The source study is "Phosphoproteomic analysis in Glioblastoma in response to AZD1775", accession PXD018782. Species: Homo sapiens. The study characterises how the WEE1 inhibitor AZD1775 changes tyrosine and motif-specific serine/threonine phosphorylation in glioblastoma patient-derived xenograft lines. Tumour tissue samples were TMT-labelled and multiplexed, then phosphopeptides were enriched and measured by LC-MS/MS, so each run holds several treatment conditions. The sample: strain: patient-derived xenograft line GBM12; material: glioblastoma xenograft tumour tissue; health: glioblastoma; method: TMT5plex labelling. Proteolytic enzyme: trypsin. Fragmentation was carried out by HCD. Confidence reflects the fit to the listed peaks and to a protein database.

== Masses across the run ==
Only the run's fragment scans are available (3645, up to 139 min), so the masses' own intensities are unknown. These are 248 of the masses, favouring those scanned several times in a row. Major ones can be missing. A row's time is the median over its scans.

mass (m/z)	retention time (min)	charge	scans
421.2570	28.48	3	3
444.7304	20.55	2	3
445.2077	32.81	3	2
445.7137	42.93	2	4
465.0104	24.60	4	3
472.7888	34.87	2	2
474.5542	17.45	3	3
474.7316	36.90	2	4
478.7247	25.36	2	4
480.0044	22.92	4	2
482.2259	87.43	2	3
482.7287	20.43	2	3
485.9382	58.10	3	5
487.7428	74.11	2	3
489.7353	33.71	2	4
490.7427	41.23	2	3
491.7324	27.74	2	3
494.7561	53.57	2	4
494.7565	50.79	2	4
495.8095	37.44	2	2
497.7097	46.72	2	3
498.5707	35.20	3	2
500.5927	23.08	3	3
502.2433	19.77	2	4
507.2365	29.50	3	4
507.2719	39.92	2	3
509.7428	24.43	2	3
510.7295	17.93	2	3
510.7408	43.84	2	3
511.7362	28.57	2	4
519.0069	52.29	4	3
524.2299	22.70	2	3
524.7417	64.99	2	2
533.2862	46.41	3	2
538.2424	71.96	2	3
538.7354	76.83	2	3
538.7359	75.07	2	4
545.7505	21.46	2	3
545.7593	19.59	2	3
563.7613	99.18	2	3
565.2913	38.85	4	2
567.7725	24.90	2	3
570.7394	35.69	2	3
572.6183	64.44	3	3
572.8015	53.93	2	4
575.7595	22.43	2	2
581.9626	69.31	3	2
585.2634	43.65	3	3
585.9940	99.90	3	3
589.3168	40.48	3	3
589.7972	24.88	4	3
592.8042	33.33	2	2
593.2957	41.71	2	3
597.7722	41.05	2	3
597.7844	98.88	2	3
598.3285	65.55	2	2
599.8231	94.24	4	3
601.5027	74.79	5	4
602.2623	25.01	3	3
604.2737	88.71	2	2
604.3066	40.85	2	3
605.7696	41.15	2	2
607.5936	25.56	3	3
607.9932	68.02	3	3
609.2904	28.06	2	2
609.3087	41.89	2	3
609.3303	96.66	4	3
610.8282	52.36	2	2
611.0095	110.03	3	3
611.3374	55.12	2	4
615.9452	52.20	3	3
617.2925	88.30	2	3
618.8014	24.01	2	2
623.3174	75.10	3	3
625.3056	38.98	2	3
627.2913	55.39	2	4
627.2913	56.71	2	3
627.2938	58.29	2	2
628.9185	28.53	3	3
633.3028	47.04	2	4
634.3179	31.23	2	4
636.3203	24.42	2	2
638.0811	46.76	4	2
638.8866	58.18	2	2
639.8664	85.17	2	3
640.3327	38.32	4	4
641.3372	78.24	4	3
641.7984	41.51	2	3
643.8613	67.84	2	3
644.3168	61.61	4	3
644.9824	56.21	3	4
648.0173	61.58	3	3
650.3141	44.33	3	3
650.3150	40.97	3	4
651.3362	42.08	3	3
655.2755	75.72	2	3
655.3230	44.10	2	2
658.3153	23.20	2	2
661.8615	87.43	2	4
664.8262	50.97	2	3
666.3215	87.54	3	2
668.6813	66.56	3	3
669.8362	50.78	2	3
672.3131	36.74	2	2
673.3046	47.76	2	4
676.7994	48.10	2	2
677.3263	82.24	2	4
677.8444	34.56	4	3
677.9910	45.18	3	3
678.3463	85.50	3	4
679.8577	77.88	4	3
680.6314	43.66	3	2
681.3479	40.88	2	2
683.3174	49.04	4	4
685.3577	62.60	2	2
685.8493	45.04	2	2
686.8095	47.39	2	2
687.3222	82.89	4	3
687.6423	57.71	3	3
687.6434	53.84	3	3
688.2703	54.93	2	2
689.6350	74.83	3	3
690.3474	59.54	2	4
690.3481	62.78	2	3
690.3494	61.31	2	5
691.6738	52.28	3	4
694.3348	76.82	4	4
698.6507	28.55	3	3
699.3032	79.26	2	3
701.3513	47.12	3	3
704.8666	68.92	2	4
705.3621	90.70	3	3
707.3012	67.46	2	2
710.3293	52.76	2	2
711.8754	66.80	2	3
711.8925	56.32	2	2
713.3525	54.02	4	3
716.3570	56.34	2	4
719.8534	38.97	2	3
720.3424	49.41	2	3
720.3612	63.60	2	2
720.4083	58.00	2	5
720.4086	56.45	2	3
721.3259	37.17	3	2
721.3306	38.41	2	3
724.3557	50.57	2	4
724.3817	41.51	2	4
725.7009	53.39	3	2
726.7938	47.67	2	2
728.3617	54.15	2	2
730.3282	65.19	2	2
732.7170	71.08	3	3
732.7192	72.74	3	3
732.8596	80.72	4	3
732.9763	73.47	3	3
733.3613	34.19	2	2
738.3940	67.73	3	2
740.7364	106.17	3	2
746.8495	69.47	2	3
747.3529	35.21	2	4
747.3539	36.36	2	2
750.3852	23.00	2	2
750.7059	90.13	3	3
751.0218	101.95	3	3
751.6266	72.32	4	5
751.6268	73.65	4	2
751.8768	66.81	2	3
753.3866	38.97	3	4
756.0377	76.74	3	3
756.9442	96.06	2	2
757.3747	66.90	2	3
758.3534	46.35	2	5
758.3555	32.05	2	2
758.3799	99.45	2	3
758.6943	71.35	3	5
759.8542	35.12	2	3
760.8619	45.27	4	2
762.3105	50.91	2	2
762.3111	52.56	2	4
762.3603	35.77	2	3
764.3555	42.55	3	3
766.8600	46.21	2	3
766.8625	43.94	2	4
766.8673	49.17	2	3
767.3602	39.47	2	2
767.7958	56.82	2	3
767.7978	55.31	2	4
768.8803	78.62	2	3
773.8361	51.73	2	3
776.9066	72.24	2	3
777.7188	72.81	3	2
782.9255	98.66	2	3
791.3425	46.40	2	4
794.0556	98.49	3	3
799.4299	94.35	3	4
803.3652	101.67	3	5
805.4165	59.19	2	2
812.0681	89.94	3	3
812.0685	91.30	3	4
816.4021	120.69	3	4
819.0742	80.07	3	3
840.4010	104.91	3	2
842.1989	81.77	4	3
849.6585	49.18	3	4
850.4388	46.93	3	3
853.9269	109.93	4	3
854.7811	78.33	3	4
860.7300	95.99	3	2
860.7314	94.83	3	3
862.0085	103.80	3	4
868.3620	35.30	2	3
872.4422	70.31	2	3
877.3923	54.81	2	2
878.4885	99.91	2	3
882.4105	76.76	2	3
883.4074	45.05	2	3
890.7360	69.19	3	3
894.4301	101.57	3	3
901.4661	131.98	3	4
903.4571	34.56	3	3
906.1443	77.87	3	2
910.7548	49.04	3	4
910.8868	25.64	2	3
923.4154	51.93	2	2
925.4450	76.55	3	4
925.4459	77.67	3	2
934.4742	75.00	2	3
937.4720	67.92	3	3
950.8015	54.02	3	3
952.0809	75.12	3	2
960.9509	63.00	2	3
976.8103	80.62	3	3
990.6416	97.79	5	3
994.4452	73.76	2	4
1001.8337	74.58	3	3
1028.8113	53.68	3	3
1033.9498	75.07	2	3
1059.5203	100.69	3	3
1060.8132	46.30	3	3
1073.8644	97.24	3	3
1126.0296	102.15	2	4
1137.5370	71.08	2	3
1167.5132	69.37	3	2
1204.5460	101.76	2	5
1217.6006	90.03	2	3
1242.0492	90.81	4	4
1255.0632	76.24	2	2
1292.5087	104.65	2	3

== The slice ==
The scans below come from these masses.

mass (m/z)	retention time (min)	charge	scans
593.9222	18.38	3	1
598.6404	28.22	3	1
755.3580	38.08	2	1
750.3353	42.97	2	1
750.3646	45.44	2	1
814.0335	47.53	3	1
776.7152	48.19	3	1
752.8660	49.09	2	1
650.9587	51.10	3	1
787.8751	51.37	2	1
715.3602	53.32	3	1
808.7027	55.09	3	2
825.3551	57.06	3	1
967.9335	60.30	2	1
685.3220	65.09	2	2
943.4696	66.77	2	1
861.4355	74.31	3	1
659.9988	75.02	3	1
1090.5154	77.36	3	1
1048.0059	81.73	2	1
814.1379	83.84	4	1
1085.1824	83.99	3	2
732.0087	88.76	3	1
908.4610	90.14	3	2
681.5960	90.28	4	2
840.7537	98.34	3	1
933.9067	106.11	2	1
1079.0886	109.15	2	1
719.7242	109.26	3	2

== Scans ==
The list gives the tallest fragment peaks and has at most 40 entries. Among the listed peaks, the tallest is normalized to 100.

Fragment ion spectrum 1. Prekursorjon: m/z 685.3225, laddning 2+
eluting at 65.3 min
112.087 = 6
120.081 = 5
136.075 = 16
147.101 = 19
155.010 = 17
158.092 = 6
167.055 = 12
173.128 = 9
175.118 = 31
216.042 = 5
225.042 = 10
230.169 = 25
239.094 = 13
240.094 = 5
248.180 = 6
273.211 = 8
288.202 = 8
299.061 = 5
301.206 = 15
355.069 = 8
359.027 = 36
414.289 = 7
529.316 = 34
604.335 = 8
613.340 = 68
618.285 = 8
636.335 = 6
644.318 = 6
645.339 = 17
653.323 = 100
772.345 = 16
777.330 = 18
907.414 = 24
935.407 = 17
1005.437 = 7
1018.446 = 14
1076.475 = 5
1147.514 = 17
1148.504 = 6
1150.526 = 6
Proposed sequence: [TMT6plex]-ALDY[Phospho]YM[Oxidation]LR
Assignment confidence: very strong
Close rivals: nothing close
Fragment ions: 112.09 -> immonium R-NH3, 136.08 -> immonium Y, 158.09 -> y1-NH3, 175.12 -> y1, 216.04 -> immonium Y(ph), 230.17 -> cleaved tag, 273.21 -> a1, 288.20 -> y2, 301.21 -> b1, 414.29 -> b2, 529.32 -> b3, 636.34 -> precursor-H3PO4++, 653.32 -> precursor-CH4SO++, 772.35 -> b4, 777.33 -> y5-CH4SO, 907.41 -> a5, 935.41 -> b5, 1005.44 -> y7-CH4SO, 1018.45 -> b6-CH4SO

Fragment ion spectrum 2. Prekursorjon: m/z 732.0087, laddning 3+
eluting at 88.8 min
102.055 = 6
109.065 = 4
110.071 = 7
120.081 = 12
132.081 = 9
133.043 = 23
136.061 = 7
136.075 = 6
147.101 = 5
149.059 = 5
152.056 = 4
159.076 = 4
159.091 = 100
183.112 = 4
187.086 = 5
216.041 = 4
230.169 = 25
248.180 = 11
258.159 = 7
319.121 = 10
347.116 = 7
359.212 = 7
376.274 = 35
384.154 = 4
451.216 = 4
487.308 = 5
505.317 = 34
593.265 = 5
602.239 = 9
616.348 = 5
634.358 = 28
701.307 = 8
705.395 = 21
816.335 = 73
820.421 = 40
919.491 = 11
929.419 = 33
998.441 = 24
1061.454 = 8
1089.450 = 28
Proposed sequence: [TMT6plex]-EY[Phospho]VDIC[Carbamidomethyl]WVDAEEK[TMT6plex]
Assignment confidence: very strong
Close rivals: nothing close
Fragment ions: 102.06 -> immonium E, 133.04 -> immonium C(cam), 136.08 -> immonium Y, 159.09 -> immonium W, 216.04 -> immonium Y(ph), 230.17 -> cleaved tag, 319.12 -> internal C[Carbamidomethyl]W-CO, 347.12 -> internal C[Carbamidomethyl]W, 359.21 -> b1, 376.27 -> y1, 487.31 -> y2-H2O, 505.32 -> y2, 602.24 -> b2, 616.35 -> y3-H2O, 634.36 -> y3, 701.31 -> b3, 705.40 -> y4, 816.34 -> b4, 820.42 -> y5, 919.49 -> y6, 929.42 -> b5, 1061.45 -> a6, 1089.45 -> b6

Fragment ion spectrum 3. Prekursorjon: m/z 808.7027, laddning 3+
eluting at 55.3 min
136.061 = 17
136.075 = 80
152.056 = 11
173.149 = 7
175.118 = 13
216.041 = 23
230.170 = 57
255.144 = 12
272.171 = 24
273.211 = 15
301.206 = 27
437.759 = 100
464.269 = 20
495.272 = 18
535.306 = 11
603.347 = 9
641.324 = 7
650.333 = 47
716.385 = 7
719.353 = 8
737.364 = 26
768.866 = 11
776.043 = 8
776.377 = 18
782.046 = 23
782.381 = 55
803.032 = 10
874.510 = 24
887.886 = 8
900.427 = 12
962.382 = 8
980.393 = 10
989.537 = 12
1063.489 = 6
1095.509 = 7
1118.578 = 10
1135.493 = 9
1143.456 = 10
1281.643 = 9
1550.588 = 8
Proposed sequence: [TMT6plex]-AYADSY[Phospho]YYEDGGMK[TMT6plex]PR
Assignment confidence: moderate
Close rivals: [TMT6plex]-AYADSYY[Phospho]YEDGGMK[TMT6plex]PR (very weak)
The site of the modification is ambiguous.
Fragment ions, taking the likeliest candidate: 136.08 -> immonium Y, 175.12 -> y1, 216.04 -> immonium Y(ph), 230.17 -> cleaved tag, 255.14 -> y2-NH3, 272.17 -> y2, 273.21 -> a1, 301.21 -> b1, 437.76 -> y6++, 464.27 -> b2, 495.27 -> y7++, 535.31 -> b3, 603.35 -> internal GGMK[TMT6plex], 641.32 -> y9++, 650.33 -> b4, 719.35 -> b5-H2O, 737.36 -> b5, 776.04 -> precursor-H3PO4+++, 776.38 -> precursor-H3PO4+++ isotope, 803.03 -> precursor-NH3+++, 874.51 -> y6, 887.89 -> y12++, 962.38 -> b6-H2O, 980.39 -> b6, 989.54 -> y7, 1118.58 -> y8, 1143.46 -> b7, 1281.64 -> y9, 1550.59 -> b10

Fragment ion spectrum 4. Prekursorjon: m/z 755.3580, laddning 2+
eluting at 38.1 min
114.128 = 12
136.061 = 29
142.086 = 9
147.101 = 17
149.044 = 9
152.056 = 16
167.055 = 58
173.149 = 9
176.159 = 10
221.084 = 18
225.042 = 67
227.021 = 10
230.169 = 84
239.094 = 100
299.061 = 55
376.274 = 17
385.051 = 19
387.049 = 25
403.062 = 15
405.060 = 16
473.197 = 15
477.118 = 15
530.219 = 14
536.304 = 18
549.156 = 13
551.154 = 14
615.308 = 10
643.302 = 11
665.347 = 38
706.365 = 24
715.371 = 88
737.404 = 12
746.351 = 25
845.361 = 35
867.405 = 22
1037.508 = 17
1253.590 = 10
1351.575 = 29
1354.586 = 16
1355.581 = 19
Proposed sequence: [TMT6plex]-Y[Phospho]GISDEC[Carbamidomethyl]K[TMT6plex]
Assignment confidence: very strong
Close rivals: nothing close
Fragment ions: 230.17 -> cleaved tag, 376.27 -> y1, 473.20 -> b1, 530.22 -> b2, 536.30 -> y2, 615.31 -> a3, 643.30 -> b3, 665.35 -> y3, 706.37 -> precursor-H3PO4++, 746.35 -> precursor-H2O++, 845.36 -> b5, 867.41 -> y5, 1037.51 -> y7

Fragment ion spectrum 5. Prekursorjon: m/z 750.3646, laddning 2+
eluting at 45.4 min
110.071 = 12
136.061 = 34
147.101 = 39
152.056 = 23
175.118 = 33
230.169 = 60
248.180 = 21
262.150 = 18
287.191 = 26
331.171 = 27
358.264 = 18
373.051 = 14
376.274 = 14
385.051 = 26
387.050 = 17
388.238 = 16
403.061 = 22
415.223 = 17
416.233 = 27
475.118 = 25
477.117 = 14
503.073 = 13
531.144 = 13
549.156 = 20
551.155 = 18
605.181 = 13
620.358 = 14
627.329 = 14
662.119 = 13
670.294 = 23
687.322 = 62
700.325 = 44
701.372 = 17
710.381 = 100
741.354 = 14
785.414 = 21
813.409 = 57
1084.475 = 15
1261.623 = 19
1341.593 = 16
Proposed sequence: [TMT6plex]-GVY[Phospho]AIPPSAC[Carbamidomethyl]R
Assignment confidence: strong
Close rivals: nothing close
Fragment ions: 175.12 -> y1, 230.17 -> cleaved tag, 287.19 -> b1, 358.26 -> a2, 670.29 -> y6-NH3, 687.32 -> y6, 700.33 -> b4, 701.37 -> precursor-H3PO4++, 741.35 -> precursor-H2O++, 785.41 -> a5, 813.41 -> b5

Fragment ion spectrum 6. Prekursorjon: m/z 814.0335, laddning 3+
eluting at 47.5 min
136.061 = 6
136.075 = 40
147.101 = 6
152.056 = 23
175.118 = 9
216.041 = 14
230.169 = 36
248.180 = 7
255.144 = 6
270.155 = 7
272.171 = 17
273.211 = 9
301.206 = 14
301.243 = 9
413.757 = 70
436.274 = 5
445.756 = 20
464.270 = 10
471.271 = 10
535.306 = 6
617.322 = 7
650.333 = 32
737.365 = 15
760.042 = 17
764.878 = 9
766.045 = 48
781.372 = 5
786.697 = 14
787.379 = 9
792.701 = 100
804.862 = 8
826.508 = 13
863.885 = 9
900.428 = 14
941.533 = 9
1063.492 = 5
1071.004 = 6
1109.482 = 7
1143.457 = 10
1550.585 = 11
Proposed sequence: [TMT6plex]-AYADSYYY[Phospho]EDGGM[Oxidation]K[TMT6plex]PR
Assignment confidence: weak
Close rivals: [TMT6plex]-AYADSYY[Phospho]YEDGGM[Oxidation]K[TMT6plex]PR (weak)
The site of the modification is ambiguous.
Fragment ions, taking the likeliest candidate: 136.08 -> immonium Y, 175.12 -> y1, 216.04 -> immonium Y(ph), 230.17 -> cleaved tag, 255.14 -> y2-NH3, 272.17 -> y2, 273.21 -> a1, 301.21 -> b1, 413.76 -> y6-CH4SO++, 436.27 -> a2, 445.76 -> y6++, 464.27 -> b2, 535.31 -> b3, 650.33 -> b4, 737.37 -> b5, 781.37 -> precursor-H3PO4+++, 792.70 -> precursor-CH4SO+++, 826.51 -> y6-CH4SO, 900.43 -> b6, 941.53 -> y7-CH4SO, 1063.49 -> b7, 1550.59 -> b10

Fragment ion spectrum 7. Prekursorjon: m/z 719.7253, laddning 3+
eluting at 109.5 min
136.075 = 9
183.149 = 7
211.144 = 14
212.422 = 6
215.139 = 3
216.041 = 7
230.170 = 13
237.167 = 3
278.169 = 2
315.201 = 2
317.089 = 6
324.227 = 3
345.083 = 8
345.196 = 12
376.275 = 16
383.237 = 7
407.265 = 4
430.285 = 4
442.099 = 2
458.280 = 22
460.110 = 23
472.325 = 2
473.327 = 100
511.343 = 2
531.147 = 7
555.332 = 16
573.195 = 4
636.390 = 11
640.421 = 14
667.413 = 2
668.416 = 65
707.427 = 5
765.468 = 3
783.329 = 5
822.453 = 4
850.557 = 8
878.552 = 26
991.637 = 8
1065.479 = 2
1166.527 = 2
Proposed sequence: [TMT6plex]-DLPIPLITY[Phospho]DAYPK[TMT6plex]
Assignment confidence: very strong
Close rivals: nothing close
Fragment ions: 136.08 -> immonium Y, 183.15 -> internal LP-CO, 211.14 -> internal LP, 215.14 -> internal IT, 216.04 -> immonium Y(ph), 230.17 -> cleaved tag, 237.17 -> y2++, 317.09 -> internal TY[Phospho]-CO, 324.23 -> internal LPI, 345.08 -> internal TY[Phospho], 345.20 -> b1, 376.28 -> y1, 430.29 -> a2, 442.10 -> internal TY[Phospho]D-H2O, 458.28 -> b2, 460.11 -> internal TY[Phospho]D, 473.33 -> y2, 531.15 -> internal TY[Phospho]DA, 555.33 -> b3, 573.20 -> internal ITY[Phospho]D, 636.39 -> y3, 640.42 -> a4, 668.42 -> b4, 707.43 -> y4, 765.47 -> b5, 783.33 -> internal PLITY[Phospho]D, 822.45 -> y5, 850.56 -> a6, 878.55 -> b6, 991.64 -> b7, 1065.48 -> y6, 1166.53 -> y7

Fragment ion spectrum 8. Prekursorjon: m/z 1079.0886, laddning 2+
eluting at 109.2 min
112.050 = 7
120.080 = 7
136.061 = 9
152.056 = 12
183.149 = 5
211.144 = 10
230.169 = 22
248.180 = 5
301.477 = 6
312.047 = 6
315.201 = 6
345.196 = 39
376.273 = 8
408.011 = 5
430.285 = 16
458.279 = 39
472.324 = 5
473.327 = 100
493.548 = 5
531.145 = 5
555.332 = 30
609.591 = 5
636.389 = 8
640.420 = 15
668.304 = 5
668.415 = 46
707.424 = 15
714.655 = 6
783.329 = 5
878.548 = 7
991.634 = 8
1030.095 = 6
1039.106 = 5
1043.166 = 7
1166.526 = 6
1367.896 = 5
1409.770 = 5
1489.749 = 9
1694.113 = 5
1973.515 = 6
The same neutral mass as scan 7, in a different charge state and at about the same time. Recurring here: that scan's b4, b6, b7, y1, y2, y3, y4 and y7.
Proposed sequence: [TMT6plex]-DLPIPLITY[Phospho]DAYPK[TMT6plex]
Assignment confidence: strong
Close rivals: nothing close
Fragment ions: 183.15 -> internal LP-CO, 211.14 -> internal LP, 230.17 -> cleaved tag, 345.20 -> b1, 376.27 -> y1, 430.29 -> a2, 458.28 -> b2, 473.33 -> y2, 531.15 -> internal TY[Phospho]DA, 555.33 -> b3, 636.39 -> y3, 640.42 -> a4, 668.30 -> internal PLITY[Phospho], 668.42 -> b4, 707.42 -> y4, 783.33 -> internal PLITY[Phospho]D, 878.55 -> b6, 991.63 -> b7, 1030.10 -> precursor-H3PO4++, 1166.53 -> y7, 1489.75 -> y10

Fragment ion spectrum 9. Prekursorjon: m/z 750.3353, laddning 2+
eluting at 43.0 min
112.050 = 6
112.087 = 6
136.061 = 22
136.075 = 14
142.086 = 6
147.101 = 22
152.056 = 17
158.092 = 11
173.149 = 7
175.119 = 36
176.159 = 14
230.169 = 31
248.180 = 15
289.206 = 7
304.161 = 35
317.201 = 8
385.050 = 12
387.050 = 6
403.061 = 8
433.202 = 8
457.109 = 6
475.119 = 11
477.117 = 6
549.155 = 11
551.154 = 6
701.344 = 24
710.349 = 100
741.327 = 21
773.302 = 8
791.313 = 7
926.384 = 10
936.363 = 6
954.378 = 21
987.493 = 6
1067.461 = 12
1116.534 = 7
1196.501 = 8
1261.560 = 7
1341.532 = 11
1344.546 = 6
Proposed sequence: [TMT6plex]-SGSY[Phospho]SYLEER
Assignment confidence: very strong
Close rivals: nothing close
Fragment ions: 112.09 -> immonium R-NH3, 136.08 -> immonium Y, 158.09 -> y1-NH3, 175.12 -> y1, 230.17 -> cleaved tag, 289.21 -> a1, 304.16 -> y2, 317.20 -> b1, 433.20 -> y3, 475.12 -> internal GSY[Phospho]S, 701.34 -> precursor-H3PO4++, 741.33 -> precursor-H2O++, 773.30 -> b5-H2O, 791.31 -> b5, 926.38 -> a6, 936.36 -> b6-H2O, 954.38 -> b6, 1067.46 -> b7, 1196.50 -> b8

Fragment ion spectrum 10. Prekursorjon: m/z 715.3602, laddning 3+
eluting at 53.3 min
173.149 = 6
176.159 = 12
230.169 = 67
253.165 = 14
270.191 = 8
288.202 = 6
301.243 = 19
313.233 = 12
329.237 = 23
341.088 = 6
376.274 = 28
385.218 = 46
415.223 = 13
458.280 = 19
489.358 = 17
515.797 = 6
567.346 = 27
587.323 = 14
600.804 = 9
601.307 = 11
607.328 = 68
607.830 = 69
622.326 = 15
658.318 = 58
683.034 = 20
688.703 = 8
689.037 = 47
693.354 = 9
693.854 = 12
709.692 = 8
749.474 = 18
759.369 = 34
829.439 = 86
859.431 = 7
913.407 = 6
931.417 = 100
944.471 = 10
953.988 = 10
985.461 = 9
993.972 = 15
Proposed sequence: [TMT6plex]-VEEGDGDIRDPY[Phospho]LK[TMT6plex]
Assignment confidence: very strong
Close rivals: nothing close
Fragment ions: 230.17 -> cleaved tag, 270.19 -> internal IR, 301.24 -> a1, 329.24 -> b1, 341.09 -> internal PY[Phospho], 376.27 -> y1, 385.22 -> internal DIR, 415.22 -> y4++, 458.28 -> b2, 489.36 -> y2, 587.32 -> b3, 600.80 -> b9++, 601.31 -> b9++ isotope, 607.33 -> y7++, 607.83 -> y7++ isotope, 658.32 -> b10++, 693.35 -> y9++, 693.85 -> y9++ isotope, 759.37 -> b5, 829.44 -> y4, 913.41 -> b7-H2O, 931.42 -> b7, 944.47 -> y5

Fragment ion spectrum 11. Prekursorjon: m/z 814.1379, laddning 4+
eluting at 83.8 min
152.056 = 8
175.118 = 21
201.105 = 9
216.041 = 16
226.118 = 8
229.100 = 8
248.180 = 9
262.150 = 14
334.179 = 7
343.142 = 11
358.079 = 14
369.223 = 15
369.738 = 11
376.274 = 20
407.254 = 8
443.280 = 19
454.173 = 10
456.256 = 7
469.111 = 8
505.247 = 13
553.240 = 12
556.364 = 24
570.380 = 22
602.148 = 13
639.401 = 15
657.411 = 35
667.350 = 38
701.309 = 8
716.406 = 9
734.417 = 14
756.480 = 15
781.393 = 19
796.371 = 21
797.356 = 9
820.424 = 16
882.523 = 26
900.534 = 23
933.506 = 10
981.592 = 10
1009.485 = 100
Proposed sequence: [TMT6plex]-NVLTVGSVSSEELDENY[Phospho]VPMNPNSPPR
Assignment confidence: moderate
Close rivals: [TMT6plex]-NVLTVGSVSS[Phospho]EELDENYVPMNPNSPPR (very weak); [TMT6plex]-NVLTVGSVS[Phospho]SEELDENYVPMNPNSPPR (very weak)
The site of the modification is ambiguous.
Fragment ions, taking the likeliest candidate: 175.12 -> y1, 201.11 -> internal PM-CO, 216.04 -> immonium Y(ph), 229.10 -> internal PM, 334.18 -> y6++, 343.14 -> internal PMN, 358.08 -> internal NY[Phospho], 369.22 -> y3, 443.28 -> b2, 456.26 -> y4, 505.25 -> y9++, 556.36 -> b3, 602.15 -> internal DENY[Phospho], 639.40 -> b4-H2O, 657.41 -> b4, 667.35 -> y6, 756.48 -> b5, 781.39 -> y7, 882.52 -> b7-H2O, 900.53 -> b7, 981.59 -> b8-H2O, 1009.49 -> y9

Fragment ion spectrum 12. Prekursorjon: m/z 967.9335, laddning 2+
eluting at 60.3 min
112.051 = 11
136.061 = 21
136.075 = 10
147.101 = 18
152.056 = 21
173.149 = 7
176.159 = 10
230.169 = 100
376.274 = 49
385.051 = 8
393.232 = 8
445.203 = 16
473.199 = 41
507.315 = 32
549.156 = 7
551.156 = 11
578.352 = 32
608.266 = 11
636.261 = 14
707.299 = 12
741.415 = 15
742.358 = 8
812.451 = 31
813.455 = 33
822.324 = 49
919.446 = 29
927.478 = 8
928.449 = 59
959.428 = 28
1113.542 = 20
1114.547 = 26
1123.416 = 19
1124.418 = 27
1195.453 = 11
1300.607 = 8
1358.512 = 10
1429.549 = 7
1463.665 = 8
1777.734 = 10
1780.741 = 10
Proposed sequence: [TMT6plex]-YY[Phospho]ADGEDAYAMK[TMT6plex]
Assignment confidence: strong
Close rivals: [TMT6plex]-Y[Phospho]YADGEDAYAMK[TMT6plex] (very weak)
The site of the modification is ambiguous.
Fragment ions, taking the likeliest candidate: 136.08 -> immonium Y, 230.17 -> cleaved tag, 376.27 -> y1, 393.23 -> b1, 507.32 -> y2, 578.35 -> y3, 608.27 -> a2, 636.26 -> b2, 707.30 -> b3, 741.42 -> y4, 812.45 -> y5, 813.46 -> y5 isotope, 822.32 -> b4, 927.48 -> y6, 959.43 -> precursor-NH3++, 1113.54 -> y8, 1114.55 -> y8 isotope, 1123.42 -> b7, 1124.42 -> b7 isotope

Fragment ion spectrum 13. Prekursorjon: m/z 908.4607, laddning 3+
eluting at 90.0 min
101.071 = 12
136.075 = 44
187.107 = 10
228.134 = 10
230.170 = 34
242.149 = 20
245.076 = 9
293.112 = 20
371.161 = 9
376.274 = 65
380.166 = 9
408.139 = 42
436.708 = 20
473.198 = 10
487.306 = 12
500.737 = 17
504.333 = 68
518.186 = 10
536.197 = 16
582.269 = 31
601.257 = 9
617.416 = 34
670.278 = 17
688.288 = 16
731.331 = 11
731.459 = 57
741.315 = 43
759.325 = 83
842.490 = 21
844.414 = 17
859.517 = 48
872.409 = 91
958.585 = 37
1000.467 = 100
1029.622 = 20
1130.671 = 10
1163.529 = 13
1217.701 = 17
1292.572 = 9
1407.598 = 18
Proposed sequence: [TMT6plex]-Y[Phospho]AGSALQYEDVSTAVQNLQK[TMT6plex]
Assignment confidence: very strong
Close rivals: nothing close
Fragment ions: 101.07 -> immonium Q, 136.08 -> immonium Y, 187.11 -> internal VS, 228.13 -> internal VQ, 230.17 -> cleaved tag, 242.15 -> internal LQ, 245.08 -> internal ED, 293.11 -> internal YE, 376.27 -> y1, 408.14 -> internal YED, 473.20 -> b1, 487.31 -> y2-NH3, 504.33 -> y2, 536.20 -> internal QYED, 601.26 -> b3, 617.42 -> y3, 670.28 -> b4-H2O, 688.29 -> b4, 731.33 -> a5, 731.46 -> y4, 741.32 -> b5-H2O, 759.33 -> b5, 842.49 -> y5-NH3, 844.41 -> a6, 859.52 -> y5, 872.41 -> b6, 958.59 -> y6, 1000.47 -> b7, 1029.62 -> y7, 1130.67 -> y8, 1163.53 -> b8, 1217.70 -> y9, 1292.57 -> b9, 1407.60 -> b10

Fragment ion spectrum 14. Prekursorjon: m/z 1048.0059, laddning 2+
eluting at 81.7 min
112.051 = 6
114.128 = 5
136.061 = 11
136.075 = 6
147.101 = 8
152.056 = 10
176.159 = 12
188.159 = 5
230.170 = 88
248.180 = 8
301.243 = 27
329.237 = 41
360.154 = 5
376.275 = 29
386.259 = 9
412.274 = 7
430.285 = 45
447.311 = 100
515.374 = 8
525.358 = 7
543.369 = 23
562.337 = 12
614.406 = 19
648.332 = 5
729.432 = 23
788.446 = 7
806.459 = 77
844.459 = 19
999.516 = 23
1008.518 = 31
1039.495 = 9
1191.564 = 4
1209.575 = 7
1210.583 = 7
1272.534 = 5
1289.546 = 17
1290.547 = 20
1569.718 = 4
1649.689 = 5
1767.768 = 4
Proposed sequence: [TMT6plex]-VTIADDY[Phospho]SDPFDAK[TMT6plex]
Assignment confidence: very strong
Close rivals: nothing close
Fragment ions: 136.08 -> immonium Y, 230.17 -> cleaved tag, 301.24 -> a1, 329.24 -> b1, 360.15 -> internal DPF, 376.28 -> y1, 412.27 -> b2-H2O, 430.29 -> b2, 447.31 -> y2, 515.37 -> a3, 525.36 -> b3-H2O, 543.37 -> b3, 562.34 -> y3, 614.41 -> b4, 729.43 -> b5, 788.45 -> y5-H2O, 806.46 -> y5, 844.46 -> b6, 1008.52 -> y7, 1039.50 -> precursor-NH3++, 1289.55 -> b9, 1290.55 -> b9 isotope

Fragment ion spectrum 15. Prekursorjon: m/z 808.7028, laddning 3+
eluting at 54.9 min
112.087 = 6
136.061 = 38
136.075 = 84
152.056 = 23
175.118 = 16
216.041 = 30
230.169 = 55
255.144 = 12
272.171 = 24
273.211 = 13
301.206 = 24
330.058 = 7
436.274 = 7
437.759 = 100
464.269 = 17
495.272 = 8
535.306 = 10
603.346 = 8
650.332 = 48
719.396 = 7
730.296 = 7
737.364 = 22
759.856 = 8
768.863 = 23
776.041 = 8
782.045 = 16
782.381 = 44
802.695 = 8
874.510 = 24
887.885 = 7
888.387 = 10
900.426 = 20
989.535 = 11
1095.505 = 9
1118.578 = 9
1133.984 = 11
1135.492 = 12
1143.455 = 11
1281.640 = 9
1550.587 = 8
Proposed sequence: [TMT6plex]-AYADSYY[Phospho]YEDGGMK[TMT6plex]PR
Assignment confidence: strong
Close rivals: nothing close
Fragment ions: 112.09 -> immonium R-NH3, 136.08 -> immonium Y, 175.12 -> y1, 216.04 -> immonium Y(ph), 230.17 -> cleaved tag, 255.14 -> y2-NH3, 272.17 -> y2, 273.21 -> a1, 301.21 -> b1, 436.27 -> a2, 437.76 -> y6++, 464.27 -> b2, 495.27 -> y7++, 535.31 -> b3, 603.35 -> internal GGMK[TMT6plex], 650.33 -> b4, 737.36 -> b5, 776.04 -> precursor-H3PO4+++, 802.70 -> precursor-H2O+++, 874.51 -> y6, 887.89 -> y12++, 888.39 -> y12++ isotope, 900.43 -> b6, 989.54 -> y7, 1118.58 -> y8, 1143.46 -> b7, 1281.64 -> y9, 1550.59 -> b10

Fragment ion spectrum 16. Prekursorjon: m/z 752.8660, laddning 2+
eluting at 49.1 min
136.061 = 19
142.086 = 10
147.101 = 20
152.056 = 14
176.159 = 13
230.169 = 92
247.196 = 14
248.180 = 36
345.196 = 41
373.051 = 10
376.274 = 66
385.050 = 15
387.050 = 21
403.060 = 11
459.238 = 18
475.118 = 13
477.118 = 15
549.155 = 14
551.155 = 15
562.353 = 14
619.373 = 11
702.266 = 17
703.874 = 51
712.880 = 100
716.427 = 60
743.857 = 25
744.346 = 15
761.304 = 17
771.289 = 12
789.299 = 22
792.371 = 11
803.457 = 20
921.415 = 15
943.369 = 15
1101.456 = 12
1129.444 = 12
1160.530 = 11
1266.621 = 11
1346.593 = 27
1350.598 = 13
Proposed sequence: [TMT6plex]-DNY[Phospho]SPGWK[TMT6plex]
Assignment confidence: very strong
Close rivals: nothing close
Fragment ions: 230.17 -> cleaved tag, 345.20 -> b1, 376.27 -> y1, 459.24 -> b2, 562.35 -> y2, 619.37 -> y3, 702.27 -> b3, 703.87 -> precursor-H3PO4++, 716.43 -> y4, 743.86 -> precursor-H2O++, 744.35 -> precursor-NH3++, 761.30 -> a4, 771.29 -> b4-H2O, 789.30 -> b4, 803.46 -> y5, 943.37 -> b6, 1101.46 -> a7, 1129.44 -> b7, 1160.53 -> y7

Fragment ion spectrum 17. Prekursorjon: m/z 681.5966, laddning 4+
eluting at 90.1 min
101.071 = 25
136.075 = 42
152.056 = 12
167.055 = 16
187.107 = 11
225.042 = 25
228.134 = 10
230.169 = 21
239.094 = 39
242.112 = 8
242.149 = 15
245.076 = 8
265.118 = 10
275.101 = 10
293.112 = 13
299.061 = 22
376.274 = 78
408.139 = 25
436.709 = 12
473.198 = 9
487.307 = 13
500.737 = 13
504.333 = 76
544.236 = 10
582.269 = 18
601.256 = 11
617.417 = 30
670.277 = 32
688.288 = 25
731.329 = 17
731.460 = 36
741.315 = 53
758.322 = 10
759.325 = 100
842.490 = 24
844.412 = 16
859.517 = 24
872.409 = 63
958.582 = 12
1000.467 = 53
The same neutral mass as scan 13, at another charge and at about the same time. Recurring here: that scan's b6, b7, y1, y2, y3, y4, y5 and y6.
Proposed sequence: [TMT6plex]-Y[Phospho]AGSALQYEDVSTAVQNLQK[TMT6plex]
Assignment confidence: very strong
Close rivals: nothing close
Fragment ions: 101.07 -> immonium Q, 136.08 -> immonium Y, 187.11 -> internal VS, 228.13 -> internal VQ, 230.17 -> cleaved tag, 242.15 -> internal LQ, 245.08 -> internal ED, 265.12 -> internal YE-CO, 275.10 -> internal YE-H2O, 293.11 -> internal YE, 376.27 -> y1, 408.14 -> internal YED, 473.20 -> b1, 487.31 -> y2-NH3, 504.33 -> y2, 544.24 -> b2, 601.26 -> b3, 617.42 -> y3, 670.28 -> b4-H2O, 688.29 -> b4, 731.33 -> a5, 731.46 -> y4, 741.32 -> b5-H2O, 759.33 -> b5, 842.49 -> y5-NH3, 844.41 -> a6, 859.52 -> y5, 872.41 -> b6, 958.58 -> y6, 1000.47 -> b7

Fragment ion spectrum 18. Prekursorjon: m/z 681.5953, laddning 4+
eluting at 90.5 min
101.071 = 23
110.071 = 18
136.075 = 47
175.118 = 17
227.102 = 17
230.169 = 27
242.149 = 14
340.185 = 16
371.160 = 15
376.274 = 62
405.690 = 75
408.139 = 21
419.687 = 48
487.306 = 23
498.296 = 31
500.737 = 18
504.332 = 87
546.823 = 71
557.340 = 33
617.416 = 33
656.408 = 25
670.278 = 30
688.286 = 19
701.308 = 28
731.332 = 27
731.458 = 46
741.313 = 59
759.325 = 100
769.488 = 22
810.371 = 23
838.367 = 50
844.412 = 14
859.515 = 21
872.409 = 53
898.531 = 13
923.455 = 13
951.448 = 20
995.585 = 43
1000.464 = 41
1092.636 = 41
Same precursor as scan 17 and at about the same time. Shared peaks include scan 17's b5, b6, b7, y1, y2, y3, y4 and y5.
Proposed sequence: [TMT6plex]-Y[Phospho]AGSALQYEDVSTAVQNLQK[TMT6plex]
Assignment confidence: strong
Close rivals: nothing close
Fragment ions: 101.07 -> immonium Q, 136.08 -> immonium Y, 230.17 -> cleaved tag, 242.15 -> internal LQ, 376.27 -> y1, 408.14 -> internal YED, 487.31 -> y2-NH3, 504.33 -> y2, 617.42 -> y3, 670.28 -> b4-H2O, 688.29 -> b4, 731.33 -> a5, 731.46 -> y4, 741.31 -> b5-H2O, 759.33 -> b5, 844.41 -> a6, 859.52 -> y5, 872.41 -> b6, 1000.46 -> b7

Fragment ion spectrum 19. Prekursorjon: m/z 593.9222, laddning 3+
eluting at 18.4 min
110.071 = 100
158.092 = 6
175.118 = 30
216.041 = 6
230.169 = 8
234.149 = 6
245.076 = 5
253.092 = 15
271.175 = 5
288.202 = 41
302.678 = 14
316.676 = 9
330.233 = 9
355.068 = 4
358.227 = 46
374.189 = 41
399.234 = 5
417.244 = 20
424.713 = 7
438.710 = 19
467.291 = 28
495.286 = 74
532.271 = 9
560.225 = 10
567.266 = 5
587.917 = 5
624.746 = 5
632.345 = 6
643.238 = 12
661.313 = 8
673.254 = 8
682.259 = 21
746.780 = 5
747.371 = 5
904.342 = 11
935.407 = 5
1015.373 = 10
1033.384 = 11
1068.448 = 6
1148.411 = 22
Proposed sequence: [TMT6plex]-QHHDEY[Phospho]EDEIR
Assignment confidence: very strong
Close rivals: nothing close
Fragment ions: 110.07 -> immonium H, 158.09 -> y1-NH3, 175.12 -> y1, 216.04 -> immonium Y(ph), 230.17 -> cleaved tag, 245.08 -> internal DE, 253.09 -> internal HD, 271.18 -> y2-NH3, 288.20 -> y2, 316.68 -> b3++, 330.23 -> a1, 358.23 -> b1, 374.19 -> b4++, 399.23 -> y3-H2O, 417.24 -> y3, 438.71 -> b5++, 467.29 -> a2, 495.29 -> b2, 532.27 -> y4, 560.23 -> b6++, 587.92 -> precursor-H2O+++, 624.75 -> b7++, 632.35 -> b3, 643.24 -> y9++, 661.31 -> y5, 673.25 -> b8-H2O++, 682.26 -> b8++, 746.78 -> b9++, 747.37 -> b4, 904.34 -> y6, 1015.37 -> y7-H2O, 1033.38 -> y7, 1148.41 -> y8

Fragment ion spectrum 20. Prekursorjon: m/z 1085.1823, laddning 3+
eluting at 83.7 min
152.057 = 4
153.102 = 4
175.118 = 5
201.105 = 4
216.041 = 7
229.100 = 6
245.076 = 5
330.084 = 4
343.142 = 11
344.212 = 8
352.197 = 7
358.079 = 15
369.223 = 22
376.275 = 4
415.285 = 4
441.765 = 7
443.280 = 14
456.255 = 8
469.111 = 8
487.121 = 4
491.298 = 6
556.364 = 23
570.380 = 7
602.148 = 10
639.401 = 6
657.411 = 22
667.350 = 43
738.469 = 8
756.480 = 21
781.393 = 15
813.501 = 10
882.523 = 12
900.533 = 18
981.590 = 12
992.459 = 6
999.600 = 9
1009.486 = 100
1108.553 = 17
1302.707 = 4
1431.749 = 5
Proposed sequence: [TMT6plex]-NVLTVGSVSSEELDENY[Phospho]VPMNPNSPPR
Assignment confidence: very strong
Close rivals: nothing close
Fragment ions: 175.12 -> y1, 201.11 -> internal PM-CO, 216.04 -> immonium Y(ph), 229.10 -> internal PM, 245.08 -> internal DE, 330.08 -> internal NY[Phospho]-CO, 343.14 -> internal PMN, 344.21 -> b1, 352.20 -> y3-NH3, 358.08 -> internal NY[Phospho], 369.22 -> y3, 415.29 -> a2, 443.28 -> b2, 456.26 -> y4, 469.11 -> internal ENY[Phospho]-H2O, 487.12 -> internal ENY[Phospho], 556.36 -> b3, 602.15 -> internal DENY[Phospho], 639.40 -> b4-H2O, 657.41 -> b4, 667.35 -> y6, 738.47 -> b5-H2O, 756.48 -> b5, 781.39 -> y7, 813.50 -> b6, 882.52 -> b7-H2O, 900.53 -> b7, 981.59 -> b8-H2O, 992.46 -> y9-NH3, 999.60 -> b8, 1009.49 -> y9, 1108.55 -> y10, 1302.71 -> b11, 1431.75 -> b12

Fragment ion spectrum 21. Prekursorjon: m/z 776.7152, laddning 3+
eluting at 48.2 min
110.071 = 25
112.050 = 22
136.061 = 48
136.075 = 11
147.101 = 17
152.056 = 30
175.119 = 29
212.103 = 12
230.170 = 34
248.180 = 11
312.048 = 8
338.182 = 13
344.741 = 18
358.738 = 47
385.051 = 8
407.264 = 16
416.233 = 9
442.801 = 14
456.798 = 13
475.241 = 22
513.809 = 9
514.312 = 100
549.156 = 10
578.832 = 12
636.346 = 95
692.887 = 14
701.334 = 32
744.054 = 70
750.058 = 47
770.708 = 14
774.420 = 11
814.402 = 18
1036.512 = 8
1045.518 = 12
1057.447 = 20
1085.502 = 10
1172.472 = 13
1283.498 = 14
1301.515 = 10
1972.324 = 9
Proposed sequence: [TMT6plex]-K[TMT6plex]EPVDEDLY[Phospho]PEHYR
Assignment confidence: very strong
Close rivals: nothing close
Fragment ions: 110.07 -> immonium H, 136.08 -> immonium Y, 175.12 -> y1, 230.17 -> cleaved tag, 338.18 -> y2, 358.74 -> b2++, 407.26 -> b3++, 456.80 -> b4++, 475.24 -> y3, 514.31 -> b5++, 578.83 -> b6++, 636.35 -> b7++, 692.89 -> b8++, 701.33 -> y5, 744.05 -> precursor-H3PO4+++, 770.71 -> precursor-H2O+++, 814.40 -> b9++, 1057.45 -> y7, 1172.47 -> y8, 1283.50 -> y9-H2O, 1301.52 -> y9

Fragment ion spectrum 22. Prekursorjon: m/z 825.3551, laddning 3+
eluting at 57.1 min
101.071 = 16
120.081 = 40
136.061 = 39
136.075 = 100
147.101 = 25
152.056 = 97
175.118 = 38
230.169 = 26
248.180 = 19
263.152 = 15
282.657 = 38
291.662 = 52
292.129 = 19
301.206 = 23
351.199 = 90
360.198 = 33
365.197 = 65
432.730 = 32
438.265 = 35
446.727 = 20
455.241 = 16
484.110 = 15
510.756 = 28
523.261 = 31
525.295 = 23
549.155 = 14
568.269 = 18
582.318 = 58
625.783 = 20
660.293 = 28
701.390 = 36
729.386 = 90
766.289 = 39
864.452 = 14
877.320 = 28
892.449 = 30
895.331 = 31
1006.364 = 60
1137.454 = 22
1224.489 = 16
Proposed sequence: [TMT6plex]-AHSGFYQDDSLEEY[Phospho]YGQR
Assignment confidence: strong
Close rivals: [TMT6plex]-AHSGFYQDDSLEEYY[Phospho]GQR (very weak)
The site of the modification is ambiguous.
Fragment ions, taking the likeliest candidate: 101.07 -> immonium Q, 120.08 -> immonium F, 136.08 -> immonium Y, 175.12 -> y1, 230.17 -> cleaved tag, 263.15 -> b3++, 282.66 -> b4-H2O++, 291.66 -> b4++, 292.13 -> internal YQ, 301.21 -> b1, 360.20 -> y3, 365.20 -> b5++, 438.27 -> b2, 446.73 -> b6++, 510.76 -> b7++, 523.26 -> y4, 525.30 -> b3, 568.27 -> b8++, 582.32 -> b4, 625.78 -> b9++, 660.29 -> b10-H2O++, 701.39 -> a5, 729.39 -> b5, 766.29 -> y5, 864.45 -> a6, 877.32 -> y6-H2O, 892.45 -> b6, 895.33 -> y6, 1006.36 -> y7-H2O, 1137.45 -> y8, 1224.49 -> y9

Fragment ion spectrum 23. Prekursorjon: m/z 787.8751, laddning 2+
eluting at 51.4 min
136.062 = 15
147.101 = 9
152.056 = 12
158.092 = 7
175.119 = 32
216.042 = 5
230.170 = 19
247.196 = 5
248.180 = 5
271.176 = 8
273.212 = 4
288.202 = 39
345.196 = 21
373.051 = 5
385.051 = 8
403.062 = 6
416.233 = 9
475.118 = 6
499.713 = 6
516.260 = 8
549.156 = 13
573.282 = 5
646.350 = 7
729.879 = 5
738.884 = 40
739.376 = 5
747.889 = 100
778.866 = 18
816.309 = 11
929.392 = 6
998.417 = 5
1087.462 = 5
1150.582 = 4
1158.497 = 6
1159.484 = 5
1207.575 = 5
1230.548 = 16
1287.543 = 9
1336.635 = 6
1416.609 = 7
Proposed sequence: [TMT6plex]-DGNGY[Phospho]ISAAELR
Assignment confidence: very strong
Close rivals: nothing close
Fragment ions: 158.09 -> y1-NH3, 175.12 -> y1, 216.04 -> immonium Y(ph), 230.17 -> cleaved tag, 271.18 -> y2-NH3, 288.20 -> y2, 345.20 -> b1, 516.26 -> b3, 573.28 -> b4, 646.35 -> y6, 738.88 -> precursor-H3PO4++, 778.87 -> precursor-H2O++, 816.31 -> b5, 929.39 -> b6, 998.42 -> b7-H2O, 1087.46 -> b8, 1158.50 -> b9, 1230.55 -> y11, 1287.54 -> b10

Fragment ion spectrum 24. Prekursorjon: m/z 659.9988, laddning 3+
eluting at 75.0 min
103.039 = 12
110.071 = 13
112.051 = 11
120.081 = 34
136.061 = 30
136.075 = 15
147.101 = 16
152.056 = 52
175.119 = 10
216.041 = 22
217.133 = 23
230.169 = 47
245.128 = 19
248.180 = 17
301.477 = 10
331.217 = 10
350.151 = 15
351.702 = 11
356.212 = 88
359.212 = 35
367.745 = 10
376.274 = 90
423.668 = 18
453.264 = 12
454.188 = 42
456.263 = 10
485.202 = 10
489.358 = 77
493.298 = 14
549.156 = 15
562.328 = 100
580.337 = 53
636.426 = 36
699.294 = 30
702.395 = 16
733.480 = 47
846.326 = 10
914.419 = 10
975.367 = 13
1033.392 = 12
Proposed sequence: [TMT6plex]-EPY[Phospho]M[Oxidation]EGVNPFIK[TMT6plex]
Assignment confidence: very strong
Close rivals: nothing close
Fragment ions: 120.08 -> immonium F, 136.08 -> immonium Y, 216.04 -> immonium Y(ph), 230.17 -> cleaved tag, 331.22 -> a1, 359.21 -> b1, 376.27 -> y1, 456.26 -> b2, 489.36 -> y2, 636.43 -> y3, 699.29 -> b3, 733.48 -> y4, 846.33 -> b4, 975.37 -> b5

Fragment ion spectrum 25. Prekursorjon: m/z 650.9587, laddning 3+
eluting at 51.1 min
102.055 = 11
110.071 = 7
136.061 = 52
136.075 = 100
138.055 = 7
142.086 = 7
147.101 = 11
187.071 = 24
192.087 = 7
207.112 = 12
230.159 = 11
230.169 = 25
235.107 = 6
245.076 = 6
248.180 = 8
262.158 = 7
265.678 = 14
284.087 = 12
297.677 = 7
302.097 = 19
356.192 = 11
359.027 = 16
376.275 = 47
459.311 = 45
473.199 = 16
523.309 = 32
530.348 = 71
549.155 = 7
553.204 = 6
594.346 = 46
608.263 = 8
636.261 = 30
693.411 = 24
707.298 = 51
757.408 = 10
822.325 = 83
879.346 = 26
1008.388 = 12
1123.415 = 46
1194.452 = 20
Against scan 12, the neutral mass is about 16.00 Da heavier. The peaks in common include that scan's b2, b3, b4, b7 and y1. Moved by the same mass: that scan's y2 to 523.31, y3 to 594.35, y4 to 757.41.
Proposed sequence: [TMT6plex]-Y[Phospho]YADGEDAYAM[Oxidation]K[TMT6plex]
Assignment confidence: very strong
Close rivals: nothing close
Fragment ions: 102.06 -> immonium E, 136.08 -> immonium Y, 187.07 -> internal AD, 207.11 -> internal YA-CO, 230.16 -> y2-CH4SO++, 230.17 -> cleaved tag, 235.11 -> internal YA, 245.08 -> internal ED, 262.16 -> y2++, 265.68 -> y3-CH4SO++, 284.09 -> internal DGE-H2O, 297.68 -> y3++, 302.10 -> internal DGE, 376.28 -> y1, 459.31 -> y2-CH4SO, 473.20 -> b1, 523.31 -> y2, 530.35 -> y3-CH4SO, 594.35 -> y3, 608.26 -> a2, 636.26 -> b2, 693.41 -> y4-CH4SO, 707.30 -> b3, 757.41 -> y4, 822.33 -> b4, 879.35 -> b5, 1008.39 -> b6, 1123.42 -> b7, 1194.45 -> b8

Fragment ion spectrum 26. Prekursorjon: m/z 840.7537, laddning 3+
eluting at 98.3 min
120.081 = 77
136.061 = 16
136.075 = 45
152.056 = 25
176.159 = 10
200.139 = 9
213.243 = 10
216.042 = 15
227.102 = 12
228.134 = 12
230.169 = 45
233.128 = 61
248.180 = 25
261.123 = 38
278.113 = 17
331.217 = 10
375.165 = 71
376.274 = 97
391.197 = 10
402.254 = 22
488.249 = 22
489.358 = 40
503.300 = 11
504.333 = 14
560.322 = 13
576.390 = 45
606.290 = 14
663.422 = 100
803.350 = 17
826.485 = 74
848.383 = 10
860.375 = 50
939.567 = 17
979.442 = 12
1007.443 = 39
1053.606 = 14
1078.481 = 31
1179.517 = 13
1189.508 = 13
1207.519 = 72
Proposed sequence: [TMT6plex]-TATGY[Phospho]GFAEPYNLYSSLK[TMT6plex]
Assignment confidence: very strong
Close rivals: nothing close
Fragment ions: 120.08 -> immonium F, 136.08 -> immonium Y, 200.14 -> internal NL-CO, 216.04 -> immonium Y(ph), 227.10 -> internal EP, 228.13 -> internal NL, 230.17 -> cleaved tag, 233.13 -> internal PY-CO, 261.12 -> internal PY, 278.11 -> internal YN, 331.22 -> b1, 375.17 -> internal PYN, 376.27 -> y1, 391.20 -> internal YNL, 402.25 -> b2, 488.25 -> internal PYNL, 489.36 -> y2, 503.30 -> b3, 560.32 -> b4, 576.39 -> y3, 663.42 -> y4, 803.35 -> b5, 826.49 -> y5, 860.38 -> b6, 939.57 -> y6, 979.44 -> a7, 1007.44 -> b7, 1053.61 -> y7, 1078.48 -> b8, 1179.52 -> a9, 1189.51 -> b9-H2O, 1207.52 -> b9

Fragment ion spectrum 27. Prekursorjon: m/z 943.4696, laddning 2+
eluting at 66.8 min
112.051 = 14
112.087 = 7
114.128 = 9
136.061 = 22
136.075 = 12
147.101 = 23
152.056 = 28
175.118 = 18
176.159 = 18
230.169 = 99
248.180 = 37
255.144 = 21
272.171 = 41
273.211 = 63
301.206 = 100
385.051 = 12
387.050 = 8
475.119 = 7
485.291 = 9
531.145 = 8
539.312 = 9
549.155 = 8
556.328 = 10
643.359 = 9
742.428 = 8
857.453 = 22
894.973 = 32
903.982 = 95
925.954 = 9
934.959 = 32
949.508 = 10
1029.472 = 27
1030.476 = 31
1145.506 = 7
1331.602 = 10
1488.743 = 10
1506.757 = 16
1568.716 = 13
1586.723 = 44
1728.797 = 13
Proposed sequence: [TMT6plex]-APSASVDSSLY[Phospho]NLPR
Assignment confidence: strong
Close rivals: nothing close
Fragment ions: 112.09 -> immonium R-NH3, 136.08 -> immonium Y, 175.12 -> y1, 230.17 -> cleaved tag, 255.14 -> y2-NH3, 272.17 -> y2, 273.21 -> a1, 301.21 -> b1, 485.29 -> b3, 556.33 -> b4, 643.36 -> b5, 742.43 -> b6, 857.45 -> b7, 1029.47 -> y8, 1030.48 -> y8 isotope

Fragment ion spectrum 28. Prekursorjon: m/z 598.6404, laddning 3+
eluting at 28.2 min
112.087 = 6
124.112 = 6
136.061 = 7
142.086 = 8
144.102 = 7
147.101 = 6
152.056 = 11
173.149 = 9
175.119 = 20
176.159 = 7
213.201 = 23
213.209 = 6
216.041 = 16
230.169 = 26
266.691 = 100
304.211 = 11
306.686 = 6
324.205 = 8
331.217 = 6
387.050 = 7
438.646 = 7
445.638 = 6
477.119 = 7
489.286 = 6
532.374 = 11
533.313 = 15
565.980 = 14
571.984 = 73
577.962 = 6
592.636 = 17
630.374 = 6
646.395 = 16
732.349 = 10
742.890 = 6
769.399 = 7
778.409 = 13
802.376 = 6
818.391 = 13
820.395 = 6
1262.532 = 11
Proposed sequence: [TMT6plex]-TTTIY[Phospho]EEDK[TMT6plex]R
Assignment confidence: very strong
Close rivals: nothing close
Fragment ions: 112.09 -> immonium R-NH3, 175.12 -> y1, 216.04 -> immonium Y(ph), 230.17 -> cleaved tag, 266.69 -> y2++, 324.21 -> y3++, 331.22 -> b1, 532.37 -> y2, 533.31 -> b3, 565.98 -> precursor-H3PO4+++, 592.64 -> precursor-H2O+++, 630.37 -> y3-NH3, 646.40 -> b4, 732.35 -> y9++, 1262.53 -> b8

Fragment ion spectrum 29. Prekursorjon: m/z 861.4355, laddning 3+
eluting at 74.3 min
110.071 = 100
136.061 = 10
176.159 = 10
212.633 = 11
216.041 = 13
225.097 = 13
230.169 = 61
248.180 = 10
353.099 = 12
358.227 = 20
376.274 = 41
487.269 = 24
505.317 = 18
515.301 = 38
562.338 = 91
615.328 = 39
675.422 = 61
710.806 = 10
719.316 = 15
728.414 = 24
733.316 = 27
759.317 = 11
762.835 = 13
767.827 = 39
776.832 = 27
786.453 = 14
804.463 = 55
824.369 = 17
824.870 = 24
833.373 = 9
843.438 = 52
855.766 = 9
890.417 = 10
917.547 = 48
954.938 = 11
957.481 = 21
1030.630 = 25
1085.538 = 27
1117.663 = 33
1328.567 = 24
Proposed sequence: [TMT6plex]-QEQIDNQY[Phospho]HSLLELGEK[TMT6plex]
Assignment confidence: very strong
Close rivals: nothing close
Fragment ions: 110.07 -> immonium H, 216.04 -> immonium Y(ph), 225.10 -> internal HS, 230.17 -> cleaved tag, 358.23 -> b1, 376.27 -> y1, 487.27 -> b2, 505.32 -> y2, 562.34 -> y3, 615.33 -> b3, 675.42 -> y4, 728.41 -> b4, 733.32 -> b9++, 767.83 -> b10-H2O++, 776.83 -> b10++, 786.45 -> y5-H2O, 804.46 -> y5, 824.37 -> b11-H2O++, 824.87 -> b11-H2O++ isotope, 833.37 -> b11++, 843.44 -> b5, 917.55 -> y6, 957.48 -> b6, 1030.63 -> y7, 1085.54 -> b7, 1117.66 -> y8, 1328.57 -> b8

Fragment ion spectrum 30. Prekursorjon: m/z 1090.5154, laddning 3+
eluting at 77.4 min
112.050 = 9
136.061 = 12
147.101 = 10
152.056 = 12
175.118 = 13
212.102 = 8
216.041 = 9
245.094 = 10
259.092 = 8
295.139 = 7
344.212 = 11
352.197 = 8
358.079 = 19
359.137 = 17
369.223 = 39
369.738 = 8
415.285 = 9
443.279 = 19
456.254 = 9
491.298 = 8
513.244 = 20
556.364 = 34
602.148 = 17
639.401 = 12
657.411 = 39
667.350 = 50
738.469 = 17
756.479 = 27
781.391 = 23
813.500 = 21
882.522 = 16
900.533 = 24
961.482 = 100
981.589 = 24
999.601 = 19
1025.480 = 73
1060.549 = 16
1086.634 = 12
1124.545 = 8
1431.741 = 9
Compared with scan 20, the neutral mass is about 16.00 Da heavier. Shared peaks include that scan's b7, b8, b12, y1, y3, y4, y6 and y7. Moved by the same mass: scan 20's y9 to 1025.48, y10 to 1124.55.
Proposed sequence: [TMT6plex]-NVLTVGSVSSEELDENY[Phospho]VPM[Oxidation]NPNSPPR
Assignment confidence: strong
Close rivals: nothing close
Fragment ions: 175.12 -> y1, 212.10 -> internal NP, 216.04 -> immonium Y(ph), 245.09 -> internal PM[Oxidation], 259.09 -> internal EE, 344.21 -> b1, 352.20 -> y3-NH3, 358.08 -> internal NY[Phospho], 359.14 -> internal PM[Oxidation]N, 369.22 -> y3, 415.29 -> a2, 443.28 -> b2, 456.25 -> y4, 513.24 -> y9++, 556.36 -> b3, 602.15 -> internal DENY[Phospho], 639.40 -> b4-H2O, 657.41 -> b4, 667.35 -> y6, 738.47 -> b5-H2O, 756.48 -> b5, 781.39 -> y7, 813.50 -> b6, 882.52 -> b7-H2O, 900.53 -> b7, 961.48 -> y9-CH4SO, 981.59 -> b8-H2O, 999.60 -> b8, 1025.48 -> y9, 1060.55 -> y10-CH4SO, 1086.63 -> b9, 1124.55 -> y10, 1431.74 -> b12

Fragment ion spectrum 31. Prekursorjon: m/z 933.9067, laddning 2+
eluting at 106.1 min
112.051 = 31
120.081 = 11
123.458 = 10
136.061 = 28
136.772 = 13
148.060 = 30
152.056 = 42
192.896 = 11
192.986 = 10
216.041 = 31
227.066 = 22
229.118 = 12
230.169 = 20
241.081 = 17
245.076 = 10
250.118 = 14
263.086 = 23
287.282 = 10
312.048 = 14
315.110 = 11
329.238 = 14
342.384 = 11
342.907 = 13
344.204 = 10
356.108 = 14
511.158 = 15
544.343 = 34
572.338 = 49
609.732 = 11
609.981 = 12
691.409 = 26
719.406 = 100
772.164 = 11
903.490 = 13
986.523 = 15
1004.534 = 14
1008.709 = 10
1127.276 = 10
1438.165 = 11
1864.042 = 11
Proposed sequence: [TMT6plex]-VGWFPSTY[Phospho]VEEDE
Assignment confidence: very strong
Close rivals: nothing close
Fragment ions: 120.08 -> immonium F, 148.06 -> y1, 216.04 -> immonium Y(ph), 229.12 -> internal VE, 230.17 -> cleaved tag, 245.08 -> y2-H2O, 263.09 -> y2, 329.24 -> b1, 544.34 -> a3, 572.34 -> b3, 691.41 -> a4, 719.41 -> b4, 903.49 -> b6, 986.52 -> b7-H2O, 1004.53 -> b7

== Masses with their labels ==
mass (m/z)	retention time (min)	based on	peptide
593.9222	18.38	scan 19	[TMT6plex]-QHHDEY[Phospho]EDEIR
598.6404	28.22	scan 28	[TMT6plex]-TTTIY[Phospho]EEDK[TMT6plex]R
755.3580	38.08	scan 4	[TMT6plex]-Y[Phospho]GISDEC[Carbamidomethyl]K[TMT6plex]
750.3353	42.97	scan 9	[TMT6plex]-SGSY[Phospho]SYLEER
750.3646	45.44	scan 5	[TMT6plex]-GVY[Phospho]AIPPSAC[Carbamidomethyl]R
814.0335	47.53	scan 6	[TMT6plex]-AYADSYYY[Phospho]EDGGM[Oxidation]K[TMT6plex]PR (site uncertain)
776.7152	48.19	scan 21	[TMT6plex]-K[TMT6plex]EPVDEDLY[Phospho]PEHYR
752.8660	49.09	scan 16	[TMT6plex]-DNY[Phospho]SPGWK[TMT6plex]
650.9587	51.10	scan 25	[TMT6plex]-Y[Phospho]YADGEDAYAM[Oxidation]K[TMT6plex]
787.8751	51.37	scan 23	[TMT6plex]-DGNGY[Phospho]ISAAELR
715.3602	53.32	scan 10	[TMT6plex]-VEEGDGDIRDPY[Phospho]LK[TMT6plex]
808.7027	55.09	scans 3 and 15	[TMT6plex]-AYADSYY[Phospho]YEDGGMK[TMT6plex]PR
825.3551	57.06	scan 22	[TMT6plex]-AHSGFYQDDSLEEY[Phospho]YGQR (site uncertain)
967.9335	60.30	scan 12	[TMT6plex]-YY[Phospho]ADGEDAYAMK[TMT6plex] (site uncertain)
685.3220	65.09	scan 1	[TMT6plex]-ALDY[Phospho]YM[Oxidation]LR
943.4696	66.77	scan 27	[TMT6plex]-APSASVDSSLY[Phospho]NLPR
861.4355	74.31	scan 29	[TMT6plex]-QEQIDNQY[Phospho]HSLLELGEK[TMT6plex]
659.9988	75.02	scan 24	[TMT6plex]-EPY[Phospho]M[Oxidation]EGVNPFIK[TMT6plex]
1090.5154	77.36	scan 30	[TMT6plex]-NVLTVGSVSSEELDENY[Phospho]VPM[Oxidation]NPNSPPR
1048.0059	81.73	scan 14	[TMT6plex]-VTIADDY[Phospho]SDPFDAK[TMT6plex]
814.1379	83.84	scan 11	[TMT6plex]-NVLTVGSVSSEELDENY[Phospho]VPMNPNSPPR (site uncertain)
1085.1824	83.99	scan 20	[TMT6plex]-NVLTVGSVSSEELDENY[Phospho]VPMNPNSPPR
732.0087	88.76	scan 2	[TMT6plex]-EY[Phospho]VDIC[Carbamidomethyl]WVDAEEK[TMT6plex]
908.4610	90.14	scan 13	[TMT6plex]-Y[Phospho]AGSALQYEDVSTAVQNLQK[TMT6plex]
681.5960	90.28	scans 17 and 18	[TMT6plex]-Y[Phospho]AGSALQYEDVSTAVQNLQK[TMT6plex]
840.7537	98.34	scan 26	[TMT6plex]-TATGY[Phospho]GFAEPYNLYSSLK[TMT6plex]
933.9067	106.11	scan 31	[TMT6plex]-VGWFPSTY[Phospho]VEEDE
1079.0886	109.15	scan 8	[TMT6plex]-DLPIPLITY[Phospho]DAYPK[TMT6plex]
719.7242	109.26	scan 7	[TMT6plex]-DLPIPLITY[Phospho]DAYPK[TMT6plex]